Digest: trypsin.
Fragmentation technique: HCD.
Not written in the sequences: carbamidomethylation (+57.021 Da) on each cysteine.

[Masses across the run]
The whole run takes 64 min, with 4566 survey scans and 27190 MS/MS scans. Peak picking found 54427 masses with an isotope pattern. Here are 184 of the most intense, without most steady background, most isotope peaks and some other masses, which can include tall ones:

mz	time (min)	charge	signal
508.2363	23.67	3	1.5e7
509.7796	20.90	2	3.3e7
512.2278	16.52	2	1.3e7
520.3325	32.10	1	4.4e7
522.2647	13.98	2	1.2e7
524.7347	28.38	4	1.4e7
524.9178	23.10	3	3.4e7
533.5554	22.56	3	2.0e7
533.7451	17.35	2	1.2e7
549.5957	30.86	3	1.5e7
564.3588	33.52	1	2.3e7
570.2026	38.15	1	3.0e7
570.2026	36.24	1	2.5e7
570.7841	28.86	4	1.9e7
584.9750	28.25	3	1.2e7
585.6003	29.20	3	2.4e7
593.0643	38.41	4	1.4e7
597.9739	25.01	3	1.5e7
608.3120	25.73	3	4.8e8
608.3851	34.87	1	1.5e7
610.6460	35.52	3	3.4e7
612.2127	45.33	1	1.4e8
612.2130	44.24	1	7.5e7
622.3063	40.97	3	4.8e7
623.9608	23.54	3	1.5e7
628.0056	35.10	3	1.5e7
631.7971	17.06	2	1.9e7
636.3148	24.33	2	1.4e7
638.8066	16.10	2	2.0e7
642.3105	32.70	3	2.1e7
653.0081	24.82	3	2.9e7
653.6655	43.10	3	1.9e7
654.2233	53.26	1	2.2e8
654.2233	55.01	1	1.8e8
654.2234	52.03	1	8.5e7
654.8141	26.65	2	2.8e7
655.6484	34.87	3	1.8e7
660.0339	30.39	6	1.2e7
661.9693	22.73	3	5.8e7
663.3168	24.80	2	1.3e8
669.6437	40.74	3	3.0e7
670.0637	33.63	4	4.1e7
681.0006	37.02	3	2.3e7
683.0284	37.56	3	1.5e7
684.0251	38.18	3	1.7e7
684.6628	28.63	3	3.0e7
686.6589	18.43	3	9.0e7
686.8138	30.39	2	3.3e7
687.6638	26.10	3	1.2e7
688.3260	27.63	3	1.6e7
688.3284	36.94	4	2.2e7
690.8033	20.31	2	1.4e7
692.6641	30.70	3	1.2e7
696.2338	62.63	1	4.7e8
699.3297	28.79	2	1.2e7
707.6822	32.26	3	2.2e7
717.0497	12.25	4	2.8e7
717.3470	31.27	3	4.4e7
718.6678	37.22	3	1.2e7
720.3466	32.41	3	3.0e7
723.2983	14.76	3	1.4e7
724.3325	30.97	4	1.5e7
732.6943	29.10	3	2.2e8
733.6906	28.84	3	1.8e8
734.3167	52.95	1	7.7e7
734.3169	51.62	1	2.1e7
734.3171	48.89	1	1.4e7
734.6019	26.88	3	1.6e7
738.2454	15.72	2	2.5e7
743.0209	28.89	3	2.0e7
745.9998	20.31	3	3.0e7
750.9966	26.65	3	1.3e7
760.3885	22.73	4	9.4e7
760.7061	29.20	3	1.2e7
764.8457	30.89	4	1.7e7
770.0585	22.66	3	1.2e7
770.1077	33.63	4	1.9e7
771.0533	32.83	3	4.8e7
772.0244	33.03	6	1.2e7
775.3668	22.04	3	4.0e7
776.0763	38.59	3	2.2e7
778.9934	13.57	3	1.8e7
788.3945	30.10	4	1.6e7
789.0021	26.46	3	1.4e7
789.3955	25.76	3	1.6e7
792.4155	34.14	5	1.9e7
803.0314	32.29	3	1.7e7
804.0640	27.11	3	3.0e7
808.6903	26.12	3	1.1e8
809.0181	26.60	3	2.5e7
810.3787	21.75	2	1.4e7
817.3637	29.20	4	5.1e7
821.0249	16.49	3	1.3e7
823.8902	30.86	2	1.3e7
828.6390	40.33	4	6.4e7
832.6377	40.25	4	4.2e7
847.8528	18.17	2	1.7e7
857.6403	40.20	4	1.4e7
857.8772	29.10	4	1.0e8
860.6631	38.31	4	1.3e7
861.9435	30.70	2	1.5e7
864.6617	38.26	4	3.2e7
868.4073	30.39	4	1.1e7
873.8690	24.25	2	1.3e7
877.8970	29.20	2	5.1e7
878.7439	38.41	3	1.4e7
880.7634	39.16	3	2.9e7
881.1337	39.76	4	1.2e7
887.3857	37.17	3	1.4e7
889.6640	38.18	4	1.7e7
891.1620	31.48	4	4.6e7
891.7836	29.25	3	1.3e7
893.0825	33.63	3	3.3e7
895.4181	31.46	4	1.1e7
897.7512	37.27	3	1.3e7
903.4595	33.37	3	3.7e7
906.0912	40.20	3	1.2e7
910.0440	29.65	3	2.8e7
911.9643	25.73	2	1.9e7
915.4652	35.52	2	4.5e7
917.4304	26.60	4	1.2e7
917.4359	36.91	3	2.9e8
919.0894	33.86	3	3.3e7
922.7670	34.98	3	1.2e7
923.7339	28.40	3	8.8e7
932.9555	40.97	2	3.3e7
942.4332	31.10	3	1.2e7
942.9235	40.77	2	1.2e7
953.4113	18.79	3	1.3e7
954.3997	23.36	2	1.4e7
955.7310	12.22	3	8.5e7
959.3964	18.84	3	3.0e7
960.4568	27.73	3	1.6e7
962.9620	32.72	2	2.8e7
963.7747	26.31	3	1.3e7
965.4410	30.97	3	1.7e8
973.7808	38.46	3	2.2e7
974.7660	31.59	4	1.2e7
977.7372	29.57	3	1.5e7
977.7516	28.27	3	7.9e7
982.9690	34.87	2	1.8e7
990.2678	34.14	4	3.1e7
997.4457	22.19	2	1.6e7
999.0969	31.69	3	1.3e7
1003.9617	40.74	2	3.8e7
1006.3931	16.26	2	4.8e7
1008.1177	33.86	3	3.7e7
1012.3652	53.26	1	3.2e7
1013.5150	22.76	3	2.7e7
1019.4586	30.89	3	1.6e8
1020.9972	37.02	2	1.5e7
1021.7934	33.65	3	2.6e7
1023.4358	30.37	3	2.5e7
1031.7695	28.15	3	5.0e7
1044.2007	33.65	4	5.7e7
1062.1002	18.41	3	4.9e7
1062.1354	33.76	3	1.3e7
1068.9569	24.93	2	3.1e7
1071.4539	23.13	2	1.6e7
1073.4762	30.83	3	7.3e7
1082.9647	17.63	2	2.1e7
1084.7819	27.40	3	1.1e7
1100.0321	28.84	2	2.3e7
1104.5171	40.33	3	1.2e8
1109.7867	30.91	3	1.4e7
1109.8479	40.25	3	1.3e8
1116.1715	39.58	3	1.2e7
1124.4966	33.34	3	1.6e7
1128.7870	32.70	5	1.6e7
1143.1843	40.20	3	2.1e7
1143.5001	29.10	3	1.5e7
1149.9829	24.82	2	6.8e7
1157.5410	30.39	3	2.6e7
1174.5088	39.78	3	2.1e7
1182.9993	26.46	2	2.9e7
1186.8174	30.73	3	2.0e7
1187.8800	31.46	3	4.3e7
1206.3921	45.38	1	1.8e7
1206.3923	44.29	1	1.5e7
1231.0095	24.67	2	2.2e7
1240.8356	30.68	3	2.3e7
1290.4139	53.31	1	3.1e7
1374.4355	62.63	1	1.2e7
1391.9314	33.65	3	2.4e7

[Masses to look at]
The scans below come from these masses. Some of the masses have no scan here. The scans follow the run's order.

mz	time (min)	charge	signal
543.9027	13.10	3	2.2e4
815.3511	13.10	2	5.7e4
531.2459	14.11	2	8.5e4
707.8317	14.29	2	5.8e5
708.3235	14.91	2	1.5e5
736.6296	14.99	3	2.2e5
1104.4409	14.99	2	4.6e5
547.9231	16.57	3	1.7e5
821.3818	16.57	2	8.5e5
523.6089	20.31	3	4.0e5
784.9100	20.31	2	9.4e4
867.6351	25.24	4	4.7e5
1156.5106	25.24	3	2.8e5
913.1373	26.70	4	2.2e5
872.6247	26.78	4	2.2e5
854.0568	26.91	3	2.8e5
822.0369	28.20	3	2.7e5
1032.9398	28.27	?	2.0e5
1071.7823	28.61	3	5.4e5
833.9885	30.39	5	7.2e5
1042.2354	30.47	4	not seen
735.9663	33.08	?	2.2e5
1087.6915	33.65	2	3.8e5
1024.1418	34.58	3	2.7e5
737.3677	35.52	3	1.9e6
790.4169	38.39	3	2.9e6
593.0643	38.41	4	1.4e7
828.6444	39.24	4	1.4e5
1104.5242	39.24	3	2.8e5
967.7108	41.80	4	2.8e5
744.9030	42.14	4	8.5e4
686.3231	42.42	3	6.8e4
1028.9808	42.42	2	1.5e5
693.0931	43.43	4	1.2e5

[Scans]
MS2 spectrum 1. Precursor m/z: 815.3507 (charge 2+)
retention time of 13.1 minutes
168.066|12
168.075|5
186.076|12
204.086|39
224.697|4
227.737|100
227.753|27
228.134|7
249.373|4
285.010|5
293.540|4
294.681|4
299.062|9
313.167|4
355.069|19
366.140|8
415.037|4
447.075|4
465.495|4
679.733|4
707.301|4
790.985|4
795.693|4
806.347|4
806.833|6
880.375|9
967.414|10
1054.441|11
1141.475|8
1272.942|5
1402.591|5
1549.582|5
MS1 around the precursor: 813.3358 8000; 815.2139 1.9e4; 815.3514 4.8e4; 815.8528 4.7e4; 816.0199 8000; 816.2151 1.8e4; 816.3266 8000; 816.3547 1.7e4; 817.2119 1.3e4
Interpreted peaks:
mz,ion
1054.441,y10
967.414,y9
880.375,y8
1141.475,y11
228.134,b2
806.833,prec-17^2
1402.591,y14
806.347,prec-18^2
Peptide candidates:
#1 LNSSSSSSSSNSSNER [90%]

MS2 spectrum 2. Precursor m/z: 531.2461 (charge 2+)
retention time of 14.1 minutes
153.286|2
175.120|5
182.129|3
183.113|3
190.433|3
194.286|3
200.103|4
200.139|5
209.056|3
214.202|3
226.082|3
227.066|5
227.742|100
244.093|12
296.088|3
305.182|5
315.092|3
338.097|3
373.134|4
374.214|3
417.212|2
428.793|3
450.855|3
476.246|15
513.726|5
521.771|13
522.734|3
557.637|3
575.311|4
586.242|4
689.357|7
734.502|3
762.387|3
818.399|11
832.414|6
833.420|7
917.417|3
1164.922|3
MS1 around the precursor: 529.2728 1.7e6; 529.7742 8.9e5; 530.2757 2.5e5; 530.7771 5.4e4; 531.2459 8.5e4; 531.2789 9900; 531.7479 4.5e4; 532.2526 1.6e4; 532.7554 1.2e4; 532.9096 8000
Interpreted peaks:
mz,ion
476.246,y5
244.093,b2
818.399,y8
689.357,y7
305.182,y3
227.066,b2-17
575.311,y6
586.242,b5
373.134,b3
522.734,prec-17^2
226.082,b2-18
Peptide candidates:
#1 DQENVGNASK [99%]

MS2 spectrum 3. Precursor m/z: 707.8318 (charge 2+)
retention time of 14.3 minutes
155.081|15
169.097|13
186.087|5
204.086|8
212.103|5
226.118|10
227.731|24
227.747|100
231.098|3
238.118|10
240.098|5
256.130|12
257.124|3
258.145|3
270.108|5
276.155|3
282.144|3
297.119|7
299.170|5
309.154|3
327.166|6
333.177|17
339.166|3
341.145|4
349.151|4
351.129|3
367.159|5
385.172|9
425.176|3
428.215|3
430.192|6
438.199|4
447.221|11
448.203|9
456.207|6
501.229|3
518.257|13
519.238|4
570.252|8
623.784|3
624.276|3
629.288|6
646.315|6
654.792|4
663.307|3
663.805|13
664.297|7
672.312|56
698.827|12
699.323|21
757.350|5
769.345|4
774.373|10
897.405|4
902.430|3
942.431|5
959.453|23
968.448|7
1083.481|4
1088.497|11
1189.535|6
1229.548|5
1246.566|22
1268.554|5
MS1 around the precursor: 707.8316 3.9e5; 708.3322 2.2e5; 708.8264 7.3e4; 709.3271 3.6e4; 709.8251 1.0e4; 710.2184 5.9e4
Interpreted peaks:
mz,ion
672.312,y13^2
959.453,y9
1246.566,y12
699.323,prec-17^2
333.177,y3
155.081,int. PG
518.257,y5
169.097,b2
663.805,y13-17^2
698.827,prec-18^2
256.130,int. PGT
447.221,y4
1088.497,y10
774.373,y7
238.118,int. PGT-18
226.118,b3
385.172,int. PGTE
570.252,int. PGTEGQ
968.448,b10
646.315,y6
629.288,y6-17
327.166,b4
456.207,b5
1189.535,y11
430.192,y4-17
757.350,y7-17
1268.554,b13
186.087,int. GQ
942.431,y9-17
1229.548,y12-17
299.170,a4
897.405,b9
438.199,b5-18
769.345,b8
428.215,a5
309.154,b4-18
276.155,y2
258.145,y2-18
501.229,y5-17
231.098,int. TE
902.430,y8
663.307,y13-18^2
257.124,int. QQ
623.784,y12^2
Peptide candidates:
#1 APGTEGQQQANGEK [99%]

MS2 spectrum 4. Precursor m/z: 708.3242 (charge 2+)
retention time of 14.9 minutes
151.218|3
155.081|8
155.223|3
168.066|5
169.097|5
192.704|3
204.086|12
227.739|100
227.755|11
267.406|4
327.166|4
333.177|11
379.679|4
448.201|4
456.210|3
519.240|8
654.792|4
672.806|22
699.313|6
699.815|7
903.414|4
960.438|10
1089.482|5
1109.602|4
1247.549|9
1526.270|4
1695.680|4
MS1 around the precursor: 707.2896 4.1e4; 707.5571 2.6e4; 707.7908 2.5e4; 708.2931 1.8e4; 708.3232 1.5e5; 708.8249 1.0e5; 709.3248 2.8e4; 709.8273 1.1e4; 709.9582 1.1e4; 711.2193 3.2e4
Against scan 3, this peptide measures about 0.98 Da heavier. The peaks in common include that scan's b2, b4, b5 and y3. Moved by the same mass: that scan's y4 to 448.201, y5 to 519.240, y8 to 903.414, y9 to 960.438, y10 to 1089.482.
Interpreted peaks:
mz,ion
672.806,y13^2
333.177,y3
960.438,y9
1247.549,y12
519.240,y5
699.815,prec-17^2
699.313,prec-18^2
1089.482,y10
169.097,b2
903.414,y8
327.166,b4
448.201,y4
456.210,b5
Peptide candidates:
#1 APGTEGQQQAN[Deamidated]GEK [99%]

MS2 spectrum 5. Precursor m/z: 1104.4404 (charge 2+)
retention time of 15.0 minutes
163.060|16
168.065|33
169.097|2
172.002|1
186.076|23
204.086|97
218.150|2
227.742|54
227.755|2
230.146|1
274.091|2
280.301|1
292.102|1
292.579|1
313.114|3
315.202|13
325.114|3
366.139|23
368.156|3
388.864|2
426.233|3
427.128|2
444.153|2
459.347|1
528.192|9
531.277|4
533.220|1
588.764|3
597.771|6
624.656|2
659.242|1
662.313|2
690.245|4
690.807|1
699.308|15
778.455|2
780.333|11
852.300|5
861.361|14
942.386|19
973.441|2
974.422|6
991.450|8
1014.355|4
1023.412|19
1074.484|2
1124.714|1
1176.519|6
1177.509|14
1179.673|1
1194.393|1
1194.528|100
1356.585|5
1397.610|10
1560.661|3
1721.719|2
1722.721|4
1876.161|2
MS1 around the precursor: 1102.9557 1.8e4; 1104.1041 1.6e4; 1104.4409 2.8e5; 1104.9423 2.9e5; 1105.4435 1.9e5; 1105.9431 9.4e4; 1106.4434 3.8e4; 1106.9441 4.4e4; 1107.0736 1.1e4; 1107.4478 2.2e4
Interpreted peaks:
mz,ion
1194.528,Y1
204.086,HexNAc oxonium
168.065,HexNAc-2H2O oxonium
186.076,HexNAc-H2O oxonium
366.139,HexHexNAc oxonium
942.386,Y5^2
699.308,Y2^2
861.361,Y4^2
315.202,y3
780.333,Y3^2
1397.610,Y2
528.192,Hex2HexNAc oxonium
991.450,Y0
597.771,Y1^2
531.277,y5
1722.721,Y4 iso1
313.114,b3-17
426.233,y4-18
1721.719,Y4
218.150,y2
662.313,y6
444.153,b4-17
169.097,int. PA
659.242,b6-18
Peptide candidates:
#1 QSNMSEPAK carrying about 1216 Da of N-glycan of unsettled composition [90%]

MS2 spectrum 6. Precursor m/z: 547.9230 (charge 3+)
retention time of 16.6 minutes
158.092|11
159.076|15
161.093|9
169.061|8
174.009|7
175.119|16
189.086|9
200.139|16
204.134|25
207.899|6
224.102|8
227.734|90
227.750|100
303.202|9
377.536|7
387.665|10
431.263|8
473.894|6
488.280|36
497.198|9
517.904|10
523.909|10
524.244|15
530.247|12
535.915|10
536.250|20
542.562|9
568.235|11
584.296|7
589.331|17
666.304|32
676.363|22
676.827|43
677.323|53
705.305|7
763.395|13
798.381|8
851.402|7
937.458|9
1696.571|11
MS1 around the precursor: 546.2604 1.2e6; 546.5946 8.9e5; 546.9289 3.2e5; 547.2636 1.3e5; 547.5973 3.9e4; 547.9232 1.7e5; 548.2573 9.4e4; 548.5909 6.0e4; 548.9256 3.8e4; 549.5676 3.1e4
Interpreted peaks:
mz,ion
488.280,y6
204.134,y2
676.363,y8
589.331,y7
159.076,a2
763.395,y9
937.458,y11
303.202,y3
169.061,b2-18
431.263,y5
705.305,b8
Peptide candidates:
#1 EGTGSTATSSSSTGGAVGK [90%]

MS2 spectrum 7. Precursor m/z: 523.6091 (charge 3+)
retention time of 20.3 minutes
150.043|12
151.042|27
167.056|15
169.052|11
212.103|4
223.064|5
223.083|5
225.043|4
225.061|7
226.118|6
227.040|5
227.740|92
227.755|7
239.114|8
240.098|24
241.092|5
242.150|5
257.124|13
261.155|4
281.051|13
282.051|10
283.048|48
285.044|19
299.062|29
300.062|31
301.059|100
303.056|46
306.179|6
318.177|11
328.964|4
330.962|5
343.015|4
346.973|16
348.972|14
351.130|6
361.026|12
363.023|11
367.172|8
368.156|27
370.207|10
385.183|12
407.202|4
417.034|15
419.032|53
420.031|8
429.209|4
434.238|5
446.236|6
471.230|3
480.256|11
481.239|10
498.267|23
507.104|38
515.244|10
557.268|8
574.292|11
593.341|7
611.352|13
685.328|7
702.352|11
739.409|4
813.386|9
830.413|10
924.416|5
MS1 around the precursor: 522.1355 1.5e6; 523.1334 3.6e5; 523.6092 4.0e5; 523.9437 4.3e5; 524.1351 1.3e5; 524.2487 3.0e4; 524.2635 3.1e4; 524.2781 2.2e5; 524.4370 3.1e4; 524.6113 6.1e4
Interpreted peaks:
mz,ion
368.156,b3-17
240.098,b2-17
498.267,b4
611.352,b5
257.124,b2
385.183,b3
480.256,b4-18
574.292,y5
702.352,y6
318.177,y3
830.413,y7
370.207,int. QQL
481.239,b4-17
813.386,y7-17
367.172,b3-18
239.114,b2-18
557.268,y5-17
685.328,y6-17
593.341,b5-18
446.236,y4
429.209,y4-17
261.155,y2
739.409,b6
471.230,y8-17^2
Peptide candidates:
#1 QQQLLQQQQQGNK [99%]

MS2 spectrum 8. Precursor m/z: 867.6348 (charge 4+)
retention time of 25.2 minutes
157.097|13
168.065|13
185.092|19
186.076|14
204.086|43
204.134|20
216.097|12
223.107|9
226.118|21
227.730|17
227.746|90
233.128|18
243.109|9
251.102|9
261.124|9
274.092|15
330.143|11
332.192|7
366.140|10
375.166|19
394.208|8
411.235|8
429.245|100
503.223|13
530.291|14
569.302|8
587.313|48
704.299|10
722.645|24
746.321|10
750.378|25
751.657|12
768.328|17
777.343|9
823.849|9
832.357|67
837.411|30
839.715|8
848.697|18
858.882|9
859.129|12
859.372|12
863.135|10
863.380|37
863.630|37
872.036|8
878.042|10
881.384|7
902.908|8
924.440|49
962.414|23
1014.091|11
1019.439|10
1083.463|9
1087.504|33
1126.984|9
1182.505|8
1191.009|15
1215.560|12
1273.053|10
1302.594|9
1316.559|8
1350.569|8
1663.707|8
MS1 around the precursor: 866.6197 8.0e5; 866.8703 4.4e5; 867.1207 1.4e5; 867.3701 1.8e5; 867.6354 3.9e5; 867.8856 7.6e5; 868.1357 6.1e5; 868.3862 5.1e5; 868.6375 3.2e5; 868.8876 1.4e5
Interpreted peaks:
mz,ion
429.245,y4
832.357,b15^2
924.440,y9
587.313,y6
863.380,prec-17^4
863.630,prec-17^4 iso1
1087.504,y10
837.411,y8
750.378,y7
962.414,b17^2
226.118,int. QP
204.134,y2
375.166,int. PYN
185.092,b2
233.128,int. PY-28
768.328,b14^2
1191.009,b21^2
530.291,y5
157.097,a2
503.223,int. QPYN
216.097,int. QS
1215.560,y11
330.143,b3-18
1019.439,b18^2
863.135,prec-18^4
704.299,b13^2
223.107,int. SY-28
251.102,int. SY
1083.463,b19^2
1302.594,y12
823.849,b15-17^2
243.109,int. NQ
261.124,int. PY
1126.984,b20^2
902.908,y16^2
1663.707,b15
1182.505,b21-17^2
1350.569,b24-18^2
569.302,y6-18
411.235,y4-18
332.192,y3
Peptide candidates:
#1 PSYSSGYQSHQGQQQPYNQSQYSSYGTPQGK [99%]

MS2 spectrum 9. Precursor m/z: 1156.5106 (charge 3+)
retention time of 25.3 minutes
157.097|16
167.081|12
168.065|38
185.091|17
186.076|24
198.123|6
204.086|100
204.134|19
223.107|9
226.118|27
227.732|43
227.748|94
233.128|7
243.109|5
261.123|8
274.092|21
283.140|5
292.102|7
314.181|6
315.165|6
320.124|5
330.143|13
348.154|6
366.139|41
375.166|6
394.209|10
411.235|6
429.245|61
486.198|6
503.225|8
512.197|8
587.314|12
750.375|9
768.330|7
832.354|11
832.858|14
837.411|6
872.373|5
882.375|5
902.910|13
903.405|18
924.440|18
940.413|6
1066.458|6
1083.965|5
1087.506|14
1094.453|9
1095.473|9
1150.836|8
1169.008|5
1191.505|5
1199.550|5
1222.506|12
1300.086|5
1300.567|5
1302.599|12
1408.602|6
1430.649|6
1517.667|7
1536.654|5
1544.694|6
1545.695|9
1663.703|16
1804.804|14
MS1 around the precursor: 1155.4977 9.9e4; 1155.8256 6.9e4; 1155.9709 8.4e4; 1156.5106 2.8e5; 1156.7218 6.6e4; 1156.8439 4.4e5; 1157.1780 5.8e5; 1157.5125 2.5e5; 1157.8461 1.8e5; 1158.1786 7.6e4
Same neutral mass as scan 8, at another charge and at about the same time. The peaks in common include that scan's y4, y6, y7, y8, y9, y10, y12 and y16^2.
Interpreted peaks:
mz,ion
429.245,y4
204.134,y2
903.405,y16^2 iso1
924.440,y9
185.091,b2
1663.703,b15
157.097,a2
832.858,b15^2 iso1
1087.506,y10
1804.804,y16
902.910,y16^2
330.143,b3-18
1302.599,y12
167.081,b2-18
587.314,y6
1222.506,b11
832.354,b15^2
1545.695,y14 iso1
750.375,y7
1094.453,b10
1150.836,prec-17^3
503.225,int. QPYN
768.330,b14^2
348.154,b3
315.165,y3-17
837.411,y8
1544.694,y14
375.166,int. PYN
314.181,y3-18
1066.458,a10
1430.649,y13
411.235,y4-18
283.140,int. PQG
872.373,b16-17^2
Peptide candidates:
#1 PSYSSGYQSHQGQQQPYNQSQYSSYGTPQGK [99%]

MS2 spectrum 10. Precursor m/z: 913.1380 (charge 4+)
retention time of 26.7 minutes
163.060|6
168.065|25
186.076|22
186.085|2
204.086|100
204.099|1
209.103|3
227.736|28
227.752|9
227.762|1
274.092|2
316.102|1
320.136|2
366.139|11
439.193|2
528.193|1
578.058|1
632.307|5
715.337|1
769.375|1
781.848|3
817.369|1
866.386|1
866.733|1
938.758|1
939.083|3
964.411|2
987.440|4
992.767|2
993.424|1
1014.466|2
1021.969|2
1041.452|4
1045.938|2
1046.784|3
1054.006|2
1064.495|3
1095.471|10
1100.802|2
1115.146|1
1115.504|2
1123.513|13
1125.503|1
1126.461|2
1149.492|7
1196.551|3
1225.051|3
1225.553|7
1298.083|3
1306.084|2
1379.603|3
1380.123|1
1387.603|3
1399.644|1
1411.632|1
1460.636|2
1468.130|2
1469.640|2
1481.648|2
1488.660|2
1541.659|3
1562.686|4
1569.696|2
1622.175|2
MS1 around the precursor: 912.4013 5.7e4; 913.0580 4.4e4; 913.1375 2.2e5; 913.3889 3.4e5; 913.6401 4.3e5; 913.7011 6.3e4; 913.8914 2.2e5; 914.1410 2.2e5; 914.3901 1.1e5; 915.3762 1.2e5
Interpreted peaks:
mz,ion
204.086,HexNAc oxonium
168.065,HexNAc-2H2O oxonium
186.076,HexNAc-H2O oxonium
1123.513,Y1^2
366.139,HexHexNAc oxonium
1225.553,Y2^2 iso1
632.307,y5
209.103,b2
1225.051,Y2^2
1196.551,y10-18
1298.083,Y2+Fuc^2
1021.969,Y0^2
1306.084,Y3^2
439.193,b4
1468.130,Y5^2
1014.466,y8
320.136,b3-18
204.099,y3^2
528.193,Hex2HexNAc oxonium
715.337,b6
1411.632,b12
769.375,y6
866.386,y7-17
Peptide candidates:
#1 HAETIYN[Glycan:HexNAc4Hex4Fuc1]ISMNHPQEMK [90%]

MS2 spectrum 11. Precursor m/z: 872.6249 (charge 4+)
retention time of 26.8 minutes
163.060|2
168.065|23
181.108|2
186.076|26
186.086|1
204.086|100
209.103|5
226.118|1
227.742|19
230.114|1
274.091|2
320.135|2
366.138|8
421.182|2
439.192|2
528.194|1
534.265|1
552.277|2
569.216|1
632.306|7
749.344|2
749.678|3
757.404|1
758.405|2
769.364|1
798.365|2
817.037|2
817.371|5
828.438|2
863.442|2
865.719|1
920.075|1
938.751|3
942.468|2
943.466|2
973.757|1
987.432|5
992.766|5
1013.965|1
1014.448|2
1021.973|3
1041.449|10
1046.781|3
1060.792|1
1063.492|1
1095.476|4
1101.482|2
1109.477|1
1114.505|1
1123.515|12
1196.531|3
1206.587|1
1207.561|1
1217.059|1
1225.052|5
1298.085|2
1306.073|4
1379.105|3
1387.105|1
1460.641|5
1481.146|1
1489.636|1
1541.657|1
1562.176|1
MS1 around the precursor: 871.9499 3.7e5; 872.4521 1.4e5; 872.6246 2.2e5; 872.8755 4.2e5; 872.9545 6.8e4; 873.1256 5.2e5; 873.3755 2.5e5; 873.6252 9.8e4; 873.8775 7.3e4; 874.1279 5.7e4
Interpreted peaks:
mz,ion
204.086,HexNAc oxonium
186.076,HexNAc-H2O oxonium
168.065,HexNAc-2H2O oxonium
1123.515,Y1^2
366.138,HexHexNAc oxonium
632.306,y5
1225.052,Y2^2
209.103,b2
817.371,Y2^3 iso1
1306.073,Y3^2
1021.973,Y0^2
749.678,Y1^3 iso1
1196.531,Y1+Fuc^2
1298.085,Y2+Fuc^2
817.037,Y2^3
439.192,b4
749.344,Y1^3
181.108,a2
320.135,b3-18
1101.482,y9
552.277,b5
942.468,b8
421.182,b4-18
1014.448,y8
865.719,Y2+Fuc^3
1387.105,Y4^2
769.364,y6
534.265,b5-18
226.118,int. PQ
528.194,Hex2HexNAc oxonium
Peptide candidates:
#1 HAETIYN[Glycan:HexNAc4Hex3Fuc1]ISMNHPQEMK [90%]

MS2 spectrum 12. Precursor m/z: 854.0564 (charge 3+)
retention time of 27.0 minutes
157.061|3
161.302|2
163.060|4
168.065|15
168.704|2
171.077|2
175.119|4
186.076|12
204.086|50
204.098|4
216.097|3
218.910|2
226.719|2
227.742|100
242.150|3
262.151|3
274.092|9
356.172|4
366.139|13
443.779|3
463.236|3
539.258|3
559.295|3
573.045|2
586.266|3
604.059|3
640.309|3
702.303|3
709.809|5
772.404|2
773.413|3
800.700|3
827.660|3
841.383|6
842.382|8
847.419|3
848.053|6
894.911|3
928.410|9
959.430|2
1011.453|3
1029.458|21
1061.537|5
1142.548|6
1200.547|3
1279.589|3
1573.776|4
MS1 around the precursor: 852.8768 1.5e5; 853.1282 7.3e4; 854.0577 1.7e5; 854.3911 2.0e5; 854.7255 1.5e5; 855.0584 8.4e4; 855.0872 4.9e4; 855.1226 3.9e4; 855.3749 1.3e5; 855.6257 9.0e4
Interpreted peaks:
mz,ion
1029.458,y9
928.410,y8
1142.548,y10
848.053,prec-18^3
841.383,y7
709.809,b13^2
175.119,y1
356.172,b3
1011.453,b19^2
262.151,y2
894.911,b17-18^2
586.266,b5
539.258,y4
640.309,y5
Peptide candidates:
#1 AFHTEISSSENNTLTSSNTYNSR [90%]

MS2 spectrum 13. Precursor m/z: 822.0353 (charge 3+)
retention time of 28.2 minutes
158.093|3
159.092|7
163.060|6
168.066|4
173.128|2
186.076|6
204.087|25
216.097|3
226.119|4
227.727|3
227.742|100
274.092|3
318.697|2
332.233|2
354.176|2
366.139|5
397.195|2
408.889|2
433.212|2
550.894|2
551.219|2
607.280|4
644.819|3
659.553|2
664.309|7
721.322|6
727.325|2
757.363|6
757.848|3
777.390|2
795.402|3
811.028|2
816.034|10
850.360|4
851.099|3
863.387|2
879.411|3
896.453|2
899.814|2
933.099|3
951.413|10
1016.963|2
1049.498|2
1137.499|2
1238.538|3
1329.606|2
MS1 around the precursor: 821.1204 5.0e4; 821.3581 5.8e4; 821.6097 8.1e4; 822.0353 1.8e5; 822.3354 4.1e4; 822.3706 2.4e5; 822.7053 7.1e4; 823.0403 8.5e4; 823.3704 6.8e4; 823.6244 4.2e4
Interpreted peaks:
mz,ion
951.413,y9
816.034,prec-18^3
159.092,immonium W
664.309,b12^2
721.322,y7
757.363,b13^2
850.360,y8
607.280,y6
795.402,b7
879.411,b8-17
1238.538,y11
158.093,y1-17
551.219,b5-18
1137.499,y10
863.387,b15-18^2
433.212,y4
896.453,b8
1016.963,y18^2
727.325,y13^2
777.390,b7-18
Peptide candidates:
#1 ESQSHLLTDSQTWTENSSNSGR [99%]

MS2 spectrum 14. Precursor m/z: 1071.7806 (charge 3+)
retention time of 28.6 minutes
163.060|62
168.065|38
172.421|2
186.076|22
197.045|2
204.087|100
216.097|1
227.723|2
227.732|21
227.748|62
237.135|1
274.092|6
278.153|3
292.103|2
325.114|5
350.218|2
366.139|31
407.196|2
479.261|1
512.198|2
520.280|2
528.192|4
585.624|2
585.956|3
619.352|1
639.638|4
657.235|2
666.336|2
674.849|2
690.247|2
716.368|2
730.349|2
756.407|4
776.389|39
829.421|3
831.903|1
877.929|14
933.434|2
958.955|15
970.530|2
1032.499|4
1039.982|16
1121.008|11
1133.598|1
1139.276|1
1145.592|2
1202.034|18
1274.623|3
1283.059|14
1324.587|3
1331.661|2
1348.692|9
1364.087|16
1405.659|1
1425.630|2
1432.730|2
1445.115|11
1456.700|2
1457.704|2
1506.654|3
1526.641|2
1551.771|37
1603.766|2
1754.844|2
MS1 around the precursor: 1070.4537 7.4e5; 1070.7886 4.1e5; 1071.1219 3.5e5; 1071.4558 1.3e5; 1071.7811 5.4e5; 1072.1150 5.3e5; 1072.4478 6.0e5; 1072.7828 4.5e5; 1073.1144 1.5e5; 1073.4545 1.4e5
Interpreted peaks:
mz,ion
204.087,HexNAc oxonium
776.389,Y1^2
168.065,HexNAc-2H2O oxonium
1551.771,Y1
366.139,HexHexNAc oxonium
186.076,HexNAc-H2O oxonium
1039.982,Y4^2
958.955,Y3^2
877.929,Y2^2
1121.008,Y5^2
1348.692,Y0
756.407,y6
528.192,Hex2HexNAc oxonium
639.638,Y3^3
585.956,Y2^3 iso1
278.153,y2
829.421,b7
1754.844,Y2
674.849,Y0^2
350.218,int. LHV
730.349,b6
585.624,Y2^3
970.530,y8
520.280,y4
407.196,y3
1133.598,y9
237.135,int. HV
619.352,y5
479.261,int. HVIE
216.097,b2
Peptide candidates:
#1 TNYTLHVIEMK carrying about 1865 Da of N-glycan of unsettled composition [90%]

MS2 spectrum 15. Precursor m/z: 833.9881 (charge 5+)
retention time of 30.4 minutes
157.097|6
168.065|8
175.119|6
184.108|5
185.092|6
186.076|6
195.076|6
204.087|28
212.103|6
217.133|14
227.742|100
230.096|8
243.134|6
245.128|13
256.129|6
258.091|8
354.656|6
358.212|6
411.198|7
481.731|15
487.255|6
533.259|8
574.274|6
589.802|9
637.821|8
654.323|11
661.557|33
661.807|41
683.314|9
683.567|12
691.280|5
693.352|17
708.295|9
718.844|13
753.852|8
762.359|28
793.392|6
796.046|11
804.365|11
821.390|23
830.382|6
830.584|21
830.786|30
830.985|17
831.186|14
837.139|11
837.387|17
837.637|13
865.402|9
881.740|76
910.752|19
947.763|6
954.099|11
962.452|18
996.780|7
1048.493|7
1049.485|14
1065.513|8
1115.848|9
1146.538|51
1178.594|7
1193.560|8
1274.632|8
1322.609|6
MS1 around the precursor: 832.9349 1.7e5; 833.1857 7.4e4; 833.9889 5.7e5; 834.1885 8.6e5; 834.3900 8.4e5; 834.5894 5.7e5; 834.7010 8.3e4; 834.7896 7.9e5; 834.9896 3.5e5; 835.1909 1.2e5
Interpreted peaks:
mz,ion
881.740,y26^3
1146.538,y12
830.786,prec-17^5 iso1
762.359,b14^2
821.390,b8
830.584,prec-17^5
910.752,y27^3
962.452,y10
830.985,prec-17^5 iso2
693.352,y7
481.731,y10^2
1049.485,y11
831.186,prec-17^5 iso3
217.133,int. PF-28
245.128,int. PF
718.844,b13^2
654.323,b12^2
796.046,y24^3
804.365,b8-17
1115.848,y32^3
589.802,b11^2
865.402,y9
230.096,int. PC-28
258.091,int. PC
1274.632,y13
1065.513,b10
637.821,y13^2
533.259,b10^2
753.852,b14-17^2
1193.560,y24^2
996.780,y29^3
411.198,b8^2
1178.594,b11
1048.493,b10-17
212.103,b2
175.119,y1
830.382,prec-18^5
157.097,int. SP-28
185.092,int. SP
487.255,int. PFLE
243.134,int. LE
195.076,b2-17
358.212,y3-17
354.656,b7^2
793.392,a8
691.280,b7-17
184.108,a2
Peptide candidates:
#1 NPGSTNHIPFLEESPCGSQNSSEHSVVKPSPGDSSGSLSR [90%]

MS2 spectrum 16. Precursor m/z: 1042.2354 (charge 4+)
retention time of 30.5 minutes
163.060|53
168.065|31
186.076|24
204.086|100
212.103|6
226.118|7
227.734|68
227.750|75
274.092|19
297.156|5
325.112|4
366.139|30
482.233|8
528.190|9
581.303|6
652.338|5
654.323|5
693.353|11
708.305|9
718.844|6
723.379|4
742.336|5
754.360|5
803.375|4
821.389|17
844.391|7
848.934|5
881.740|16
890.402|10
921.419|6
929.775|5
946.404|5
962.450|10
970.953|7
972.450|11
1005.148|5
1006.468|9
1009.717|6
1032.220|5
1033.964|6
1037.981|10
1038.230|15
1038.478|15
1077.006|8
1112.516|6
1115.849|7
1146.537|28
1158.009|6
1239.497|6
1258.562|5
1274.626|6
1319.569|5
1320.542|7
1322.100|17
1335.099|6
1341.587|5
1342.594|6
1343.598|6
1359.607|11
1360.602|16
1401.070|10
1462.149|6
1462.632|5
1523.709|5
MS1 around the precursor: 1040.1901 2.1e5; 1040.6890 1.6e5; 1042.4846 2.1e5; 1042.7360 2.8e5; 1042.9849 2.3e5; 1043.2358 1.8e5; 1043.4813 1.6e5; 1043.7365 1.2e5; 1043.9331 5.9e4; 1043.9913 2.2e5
Same neutral mass as scan 15, in a different charge state and at about the same time. Shared peaks include that scan's b12^2, b13^2, y7, y10, y12, y13, y26^3 and y32^3.
Interpreted peaks:
mz,ion
1146.537,y12
1322.100,y26^2
821.389,b8
881.740,y26^3
1038.230,prec-17^4 iso1
1038.478,prec-17^4 iso2
693.353,y7
962.450,y10
1037.981,prec-17^4
708.305,b7
1115.849,y32^3
212.103,b2
1274.626,y13
718.844,b13^2
848.934,y17^2
1523.709,b14
654.323,b12^2
803.375,b8-18
Peptide candidates:
#1 NPGSTNHIPFLEESPCGSQNSSEHSVVKPSPGDSSGSLSR [90%]

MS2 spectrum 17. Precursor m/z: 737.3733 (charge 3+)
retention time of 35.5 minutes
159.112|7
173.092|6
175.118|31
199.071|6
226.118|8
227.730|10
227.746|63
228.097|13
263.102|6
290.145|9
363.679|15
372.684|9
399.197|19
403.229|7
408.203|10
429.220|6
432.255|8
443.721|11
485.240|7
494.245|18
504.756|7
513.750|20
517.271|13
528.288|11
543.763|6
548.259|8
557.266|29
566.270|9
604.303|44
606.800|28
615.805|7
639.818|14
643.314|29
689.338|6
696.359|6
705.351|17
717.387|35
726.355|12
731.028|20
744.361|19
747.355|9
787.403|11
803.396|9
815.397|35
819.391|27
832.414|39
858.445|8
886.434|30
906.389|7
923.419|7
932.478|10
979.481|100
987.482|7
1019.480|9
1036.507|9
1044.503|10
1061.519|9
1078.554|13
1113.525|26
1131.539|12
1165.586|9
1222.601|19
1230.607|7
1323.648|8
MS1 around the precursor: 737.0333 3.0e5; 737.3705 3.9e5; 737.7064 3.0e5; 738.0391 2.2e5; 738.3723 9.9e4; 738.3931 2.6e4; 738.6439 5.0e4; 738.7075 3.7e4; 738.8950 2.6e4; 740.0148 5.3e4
Interpreted peaks:
mz,ion
979.481,y8
604.303,y5
832.414,y7
717.387,y6
815.397,b9
175.118,y1
886.434,b10
557.266,b13-18^2
643.314,b7
606.800,b14-18^2
1113.525,b13-18
731.028,prec-18^3
513.750,b12-18^2
744.361,b8
399.197,b9-18^2
1222.601,y11
494.245,b11^2
363.679,b8-18^2
1078.554,y9
517.271,y4
1131.539,b13
726.355,b8-18
443.721,b10^2
787.403,a9
528.288,b6
408.203,b9^2
1044.503,b12
1061.519,y9-17
566.270,b13^2
1165.586,y10
372.684,b8^2
803.396,b17^2
290.145,y2
858.445,a10
1323.648,y12
485.240,b11-18^2
403.229,y3
1230.607,b14
987.482,b11
615.805,b14^2
173.092,int. TA
263.102,int. FD
429.220,b5
689.338,b15^2
Peptide candidates:
#1 RGTGGVDTAATGSVFDISNLDR selected as M+1 [90%]

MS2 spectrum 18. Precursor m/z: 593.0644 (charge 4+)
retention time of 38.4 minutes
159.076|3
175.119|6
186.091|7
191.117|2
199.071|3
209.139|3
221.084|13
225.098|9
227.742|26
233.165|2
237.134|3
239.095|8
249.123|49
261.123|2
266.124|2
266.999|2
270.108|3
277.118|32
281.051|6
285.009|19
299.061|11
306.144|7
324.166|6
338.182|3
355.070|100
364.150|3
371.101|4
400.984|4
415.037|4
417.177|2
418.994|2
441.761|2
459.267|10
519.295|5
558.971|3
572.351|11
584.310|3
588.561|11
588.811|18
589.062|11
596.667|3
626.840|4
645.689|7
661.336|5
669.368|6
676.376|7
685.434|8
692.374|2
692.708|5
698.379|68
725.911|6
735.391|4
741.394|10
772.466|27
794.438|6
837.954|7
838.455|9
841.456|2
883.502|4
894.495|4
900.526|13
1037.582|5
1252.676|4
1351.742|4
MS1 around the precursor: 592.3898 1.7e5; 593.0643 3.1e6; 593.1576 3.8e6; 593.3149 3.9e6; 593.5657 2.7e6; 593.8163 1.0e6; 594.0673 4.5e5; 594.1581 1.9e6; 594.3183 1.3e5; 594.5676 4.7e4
Interpreted peaks:
mz,ion
698.379,y19^3
249.123,a2
277.118,b2
772.466,y7
588.811,prec-17^4
900.526,y8
589.062,prec-17^4 iso1
572.351,y5
588.561,prec-18^4
741.394,y20^3
459.267,y4
225.098,int. SH
838.455,y15^2 iso1
685.434,y6
306.144,int. SAF
837.954,y15^2
645.689,y17^3
676.376,y12^2
175.119,y1
324.166,int. SHV
725.911,y13^2
669.368,y18^3
794.438,y14^2
519.295,y9^2
1037.582,y9
1252.676,y11
626.840,y11^2
1351.742,y12
894.495,y16^2
883.502,y8-17
159.076,int. SA
209.139,int. HV-28
237.134,int. HV
596.667,y16^3
338.182,int. LSH
364.150,b3
558.971,y15^3
417.177,b4-18
266.124,int. QH
441.761,y8-18^2
Peptide candidates:
#1 FESAFLSHVVSQHQSLLGNIR [99%]

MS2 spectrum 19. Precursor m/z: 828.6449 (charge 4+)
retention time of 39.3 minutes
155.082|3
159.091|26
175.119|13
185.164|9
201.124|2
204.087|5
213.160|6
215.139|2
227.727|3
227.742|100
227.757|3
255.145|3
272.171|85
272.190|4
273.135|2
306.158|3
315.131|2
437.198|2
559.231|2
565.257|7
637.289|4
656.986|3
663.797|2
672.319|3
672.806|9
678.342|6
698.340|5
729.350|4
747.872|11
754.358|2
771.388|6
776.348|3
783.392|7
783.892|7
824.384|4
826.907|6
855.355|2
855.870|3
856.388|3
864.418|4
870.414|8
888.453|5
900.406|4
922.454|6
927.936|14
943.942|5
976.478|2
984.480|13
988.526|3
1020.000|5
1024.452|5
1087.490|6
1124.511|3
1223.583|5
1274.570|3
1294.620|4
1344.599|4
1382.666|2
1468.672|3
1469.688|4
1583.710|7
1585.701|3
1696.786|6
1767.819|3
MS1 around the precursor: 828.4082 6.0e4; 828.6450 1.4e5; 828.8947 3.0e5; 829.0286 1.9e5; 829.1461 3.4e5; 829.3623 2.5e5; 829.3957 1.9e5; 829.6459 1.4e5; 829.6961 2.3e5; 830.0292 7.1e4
Interpreted peaks:
mz,ion
272.171,y2
159.091,immonium W
927.936,y17^2
175.119,y1
984.480,y18^2
747.872,y13^2
185.164,a2
783.892,y14^2 iso1
783.392,y14^2
213.160,b2
826.907,y15^2
771.388,b7
1087.490,b10
698.340,y12^2
1020.000,y19^2
1344.599,b12
824.384,prec-17^4
672.319,b6
255.145,y2-17
754.358,b7-17
201.124,int. VT
Peptide candidates:
#1 LVTDENVSDNWAIDSSAVSDWNVGRPPDPR [90%]

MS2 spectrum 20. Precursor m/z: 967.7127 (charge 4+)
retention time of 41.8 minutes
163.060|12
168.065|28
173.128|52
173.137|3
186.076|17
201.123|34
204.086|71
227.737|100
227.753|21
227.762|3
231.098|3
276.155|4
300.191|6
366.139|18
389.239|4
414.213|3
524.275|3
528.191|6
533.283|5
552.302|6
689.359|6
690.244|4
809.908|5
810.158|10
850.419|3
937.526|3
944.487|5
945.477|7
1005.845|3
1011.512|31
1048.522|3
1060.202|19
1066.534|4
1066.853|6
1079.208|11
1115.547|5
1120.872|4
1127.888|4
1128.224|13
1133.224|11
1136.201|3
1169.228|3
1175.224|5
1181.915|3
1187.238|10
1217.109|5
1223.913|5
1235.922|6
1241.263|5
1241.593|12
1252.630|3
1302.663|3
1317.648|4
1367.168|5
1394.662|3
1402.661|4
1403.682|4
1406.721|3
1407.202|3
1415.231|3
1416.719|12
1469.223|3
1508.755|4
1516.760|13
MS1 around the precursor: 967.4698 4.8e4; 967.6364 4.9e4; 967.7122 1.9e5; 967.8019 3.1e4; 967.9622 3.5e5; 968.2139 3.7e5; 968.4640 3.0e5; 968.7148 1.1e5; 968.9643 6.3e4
Interpreted peaks:
mz,ion
204.086,HexNAc oxonium
173.128,a2
201.123,b2
1011.512,Y1^3
168.065,HexNAc-2H2O oxonium
1060.202,Y1+Fuc^3
366.139,HexHexNAc oxonium
186.076,HexNAc-H2O oxonium
1128.224,Y2+Fuc^3 iso1
1516.760,Y1^2
1241.593,Y5^3 iso1
1079.208,Y2^3
1133.224,Y3^3
1187.238,Y4^3
689.359,y5
528.191,Hex2HexNAc oxonium
300.191,b3
552.302,y4
1241.263,Y5^3
276.155,y2
389.239,y3
1127.888,Y2+Fuc^3
231.098,int. TE
414.213,int. LHY
1302.663,y10
1415.231,Y0^2
Peptide candidates:
#1 TVVTEAGNLLKDN[Glycan:HexNAc2Hex3Fuc1]ATEEEILHYLEK [90%]

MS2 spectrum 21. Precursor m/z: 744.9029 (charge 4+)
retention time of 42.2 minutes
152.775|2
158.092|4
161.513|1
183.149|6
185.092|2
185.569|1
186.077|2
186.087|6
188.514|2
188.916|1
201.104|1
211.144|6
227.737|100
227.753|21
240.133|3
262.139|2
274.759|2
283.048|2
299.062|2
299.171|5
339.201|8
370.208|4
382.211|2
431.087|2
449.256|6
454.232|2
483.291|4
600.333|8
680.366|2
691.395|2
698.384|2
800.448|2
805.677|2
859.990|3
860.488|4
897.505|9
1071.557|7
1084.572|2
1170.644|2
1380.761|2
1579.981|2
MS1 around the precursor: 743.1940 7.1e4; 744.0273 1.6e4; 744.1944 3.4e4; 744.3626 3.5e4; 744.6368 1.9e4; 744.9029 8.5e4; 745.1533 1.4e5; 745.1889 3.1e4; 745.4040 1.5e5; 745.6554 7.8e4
Interpreted peaks:
mz,ion
897.505,y9
600.333,y6
339.201,int. PLQ
1071.557,y11
449.256,y9^2
186.087,b2
299.171,b3
158.092,a2
370.208,b4
483.291,b5
860.488,y17^2 iso1
859.990,y17^2
240.133,int. PAA
262.139,y2
1170.644,y12
698.384,b7
1380.761,y14
680.366,b7-18
800.448,y8
454.232,int. PAAVD
Peptide candidates:
#1 NAIAITNISSSDAPLQPLVSSPSLPAAVDK [90%]

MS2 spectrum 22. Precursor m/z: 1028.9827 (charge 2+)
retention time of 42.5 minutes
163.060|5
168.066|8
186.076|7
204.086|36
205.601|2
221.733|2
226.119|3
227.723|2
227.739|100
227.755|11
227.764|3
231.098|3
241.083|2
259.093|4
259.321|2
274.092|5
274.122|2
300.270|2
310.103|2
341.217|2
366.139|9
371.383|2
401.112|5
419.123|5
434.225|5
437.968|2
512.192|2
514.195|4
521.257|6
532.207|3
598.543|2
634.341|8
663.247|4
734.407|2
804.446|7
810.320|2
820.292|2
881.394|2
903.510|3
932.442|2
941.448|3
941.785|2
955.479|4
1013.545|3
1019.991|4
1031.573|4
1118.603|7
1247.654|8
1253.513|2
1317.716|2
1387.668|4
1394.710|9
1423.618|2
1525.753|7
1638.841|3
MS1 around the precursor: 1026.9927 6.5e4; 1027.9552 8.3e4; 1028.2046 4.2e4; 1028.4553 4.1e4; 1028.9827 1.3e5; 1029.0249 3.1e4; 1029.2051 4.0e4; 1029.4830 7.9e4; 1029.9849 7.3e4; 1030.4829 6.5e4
Interpreted peaks:
mz,ion
1394.710,y14
634.341,y6
1247.654,y13
1118.603,y12
804.446,y8
1525.753,y15
521.257,y5
419.123,b3
434.225,y4
401.112,b3-18
663.247,b5
514.195,b4-18
259.093,b2
1031.573,y11
903.510,y9
1638.841,y16
231.098,a2
532.207,b4
1253.513,b11
341.217,int. AVAV
810.320,b6
1423.618,b13
241.083,b2-18
Peptide candidates:
#1 EECLMFESGAVAVLSSAEK [99%]

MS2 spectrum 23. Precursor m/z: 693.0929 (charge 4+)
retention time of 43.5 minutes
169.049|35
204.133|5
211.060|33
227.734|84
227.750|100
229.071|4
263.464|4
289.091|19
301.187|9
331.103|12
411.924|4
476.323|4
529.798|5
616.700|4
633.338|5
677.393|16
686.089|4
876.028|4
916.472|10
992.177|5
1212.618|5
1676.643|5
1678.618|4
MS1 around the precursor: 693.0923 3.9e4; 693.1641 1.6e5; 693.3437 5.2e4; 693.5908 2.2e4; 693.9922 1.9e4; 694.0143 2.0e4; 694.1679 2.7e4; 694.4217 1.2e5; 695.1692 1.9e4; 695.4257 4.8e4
Interpreted peaks:
mz,ion
916.472,y8
301.187,y3
633.338,y6
204.133,y2
Peptide candidates:
#1 TSASIGSLCADARMYGVLPWNAFPGK [60%]

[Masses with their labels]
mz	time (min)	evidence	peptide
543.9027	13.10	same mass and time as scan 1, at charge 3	LNSSSSSSSSNSSNER
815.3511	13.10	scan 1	LNSSSSSSSSNSSNER
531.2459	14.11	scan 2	DQENVGNASK
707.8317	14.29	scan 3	APGTEGQQQANGEK
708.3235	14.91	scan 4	APGTEGQQQAN[Deamidated]GEK
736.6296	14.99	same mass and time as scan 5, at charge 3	QSNMSEPAK plus an N-glycan near 1216 Da; its composition is open
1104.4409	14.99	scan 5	QSNMSEPAK with an N-glycan of about 1216 Da, composition not settled
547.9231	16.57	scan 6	EGTGSTATSSSSTGGAVGK
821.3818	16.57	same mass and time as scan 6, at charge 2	EGTGSTATSSSSTGGAVGK
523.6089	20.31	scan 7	QQQLLQQQQQGNK
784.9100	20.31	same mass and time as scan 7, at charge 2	QQQLLQQQQQGNK
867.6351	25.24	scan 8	PSYSSGYQSHQGQQQPYNQSQYSSYGTPQGK
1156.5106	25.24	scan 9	PSYSSGYQSHQGQQQPYNQSQYSSYGTPQGK
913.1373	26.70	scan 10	HAETIYN[Glycan:HexNAc4Hex4Fuc1]ISMNHPQEMK
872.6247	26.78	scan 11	HAETIYN[Glycan:HexNAc4Hex3Fuc1]ISMNHPQEMK
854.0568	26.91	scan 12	AFHTEISSSENNTLTSSNTYNSR
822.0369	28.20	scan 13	ESQSHLLTDSQTWTENSSNSGR
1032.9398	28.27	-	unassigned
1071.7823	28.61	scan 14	TNYTLHVIEMK, glycosylated (about 1865 Da of glycan, composition uncertain)
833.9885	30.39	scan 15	NPGSTNHIPFLEESPCGSQNSSEHSVVKPSPGDSSGSLSR
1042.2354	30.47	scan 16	NPGSTNHIPFLEESPCGSQNSSEHSVVKPSPGDSSGSLSR
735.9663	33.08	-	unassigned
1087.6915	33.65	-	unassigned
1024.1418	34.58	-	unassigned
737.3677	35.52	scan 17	RGTGGVDTAATGSVFDISNLDR selected as M+1
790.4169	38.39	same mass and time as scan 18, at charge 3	FESAFLSHVVSQHQSLLGNIR
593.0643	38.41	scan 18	FESAFLSHVVSQHQSLLGNIR
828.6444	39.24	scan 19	LVTDENVSDNWAIDSSAVSDWNVGRPPDPR
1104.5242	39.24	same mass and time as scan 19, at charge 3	LVTDENVSDNWAIDSSAVSDWNVGRPPDPR
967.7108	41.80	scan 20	TVVTEAGNLLKDN[Glycan:HexNAc2Hex3Fuc1]ATEEEILHYLEK
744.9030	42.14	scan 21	NAIAITNISSSDAPLQPLVSSPSLPAAVDK
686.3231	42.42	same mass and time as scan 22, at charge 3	EECLMFESGAVAVLSSAEK
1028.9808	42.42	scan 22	EECLMFESGAVAVLSSAEK
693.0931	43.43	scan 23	TSASIGSLCADARMYGVLPWNAFPGK (uncertain)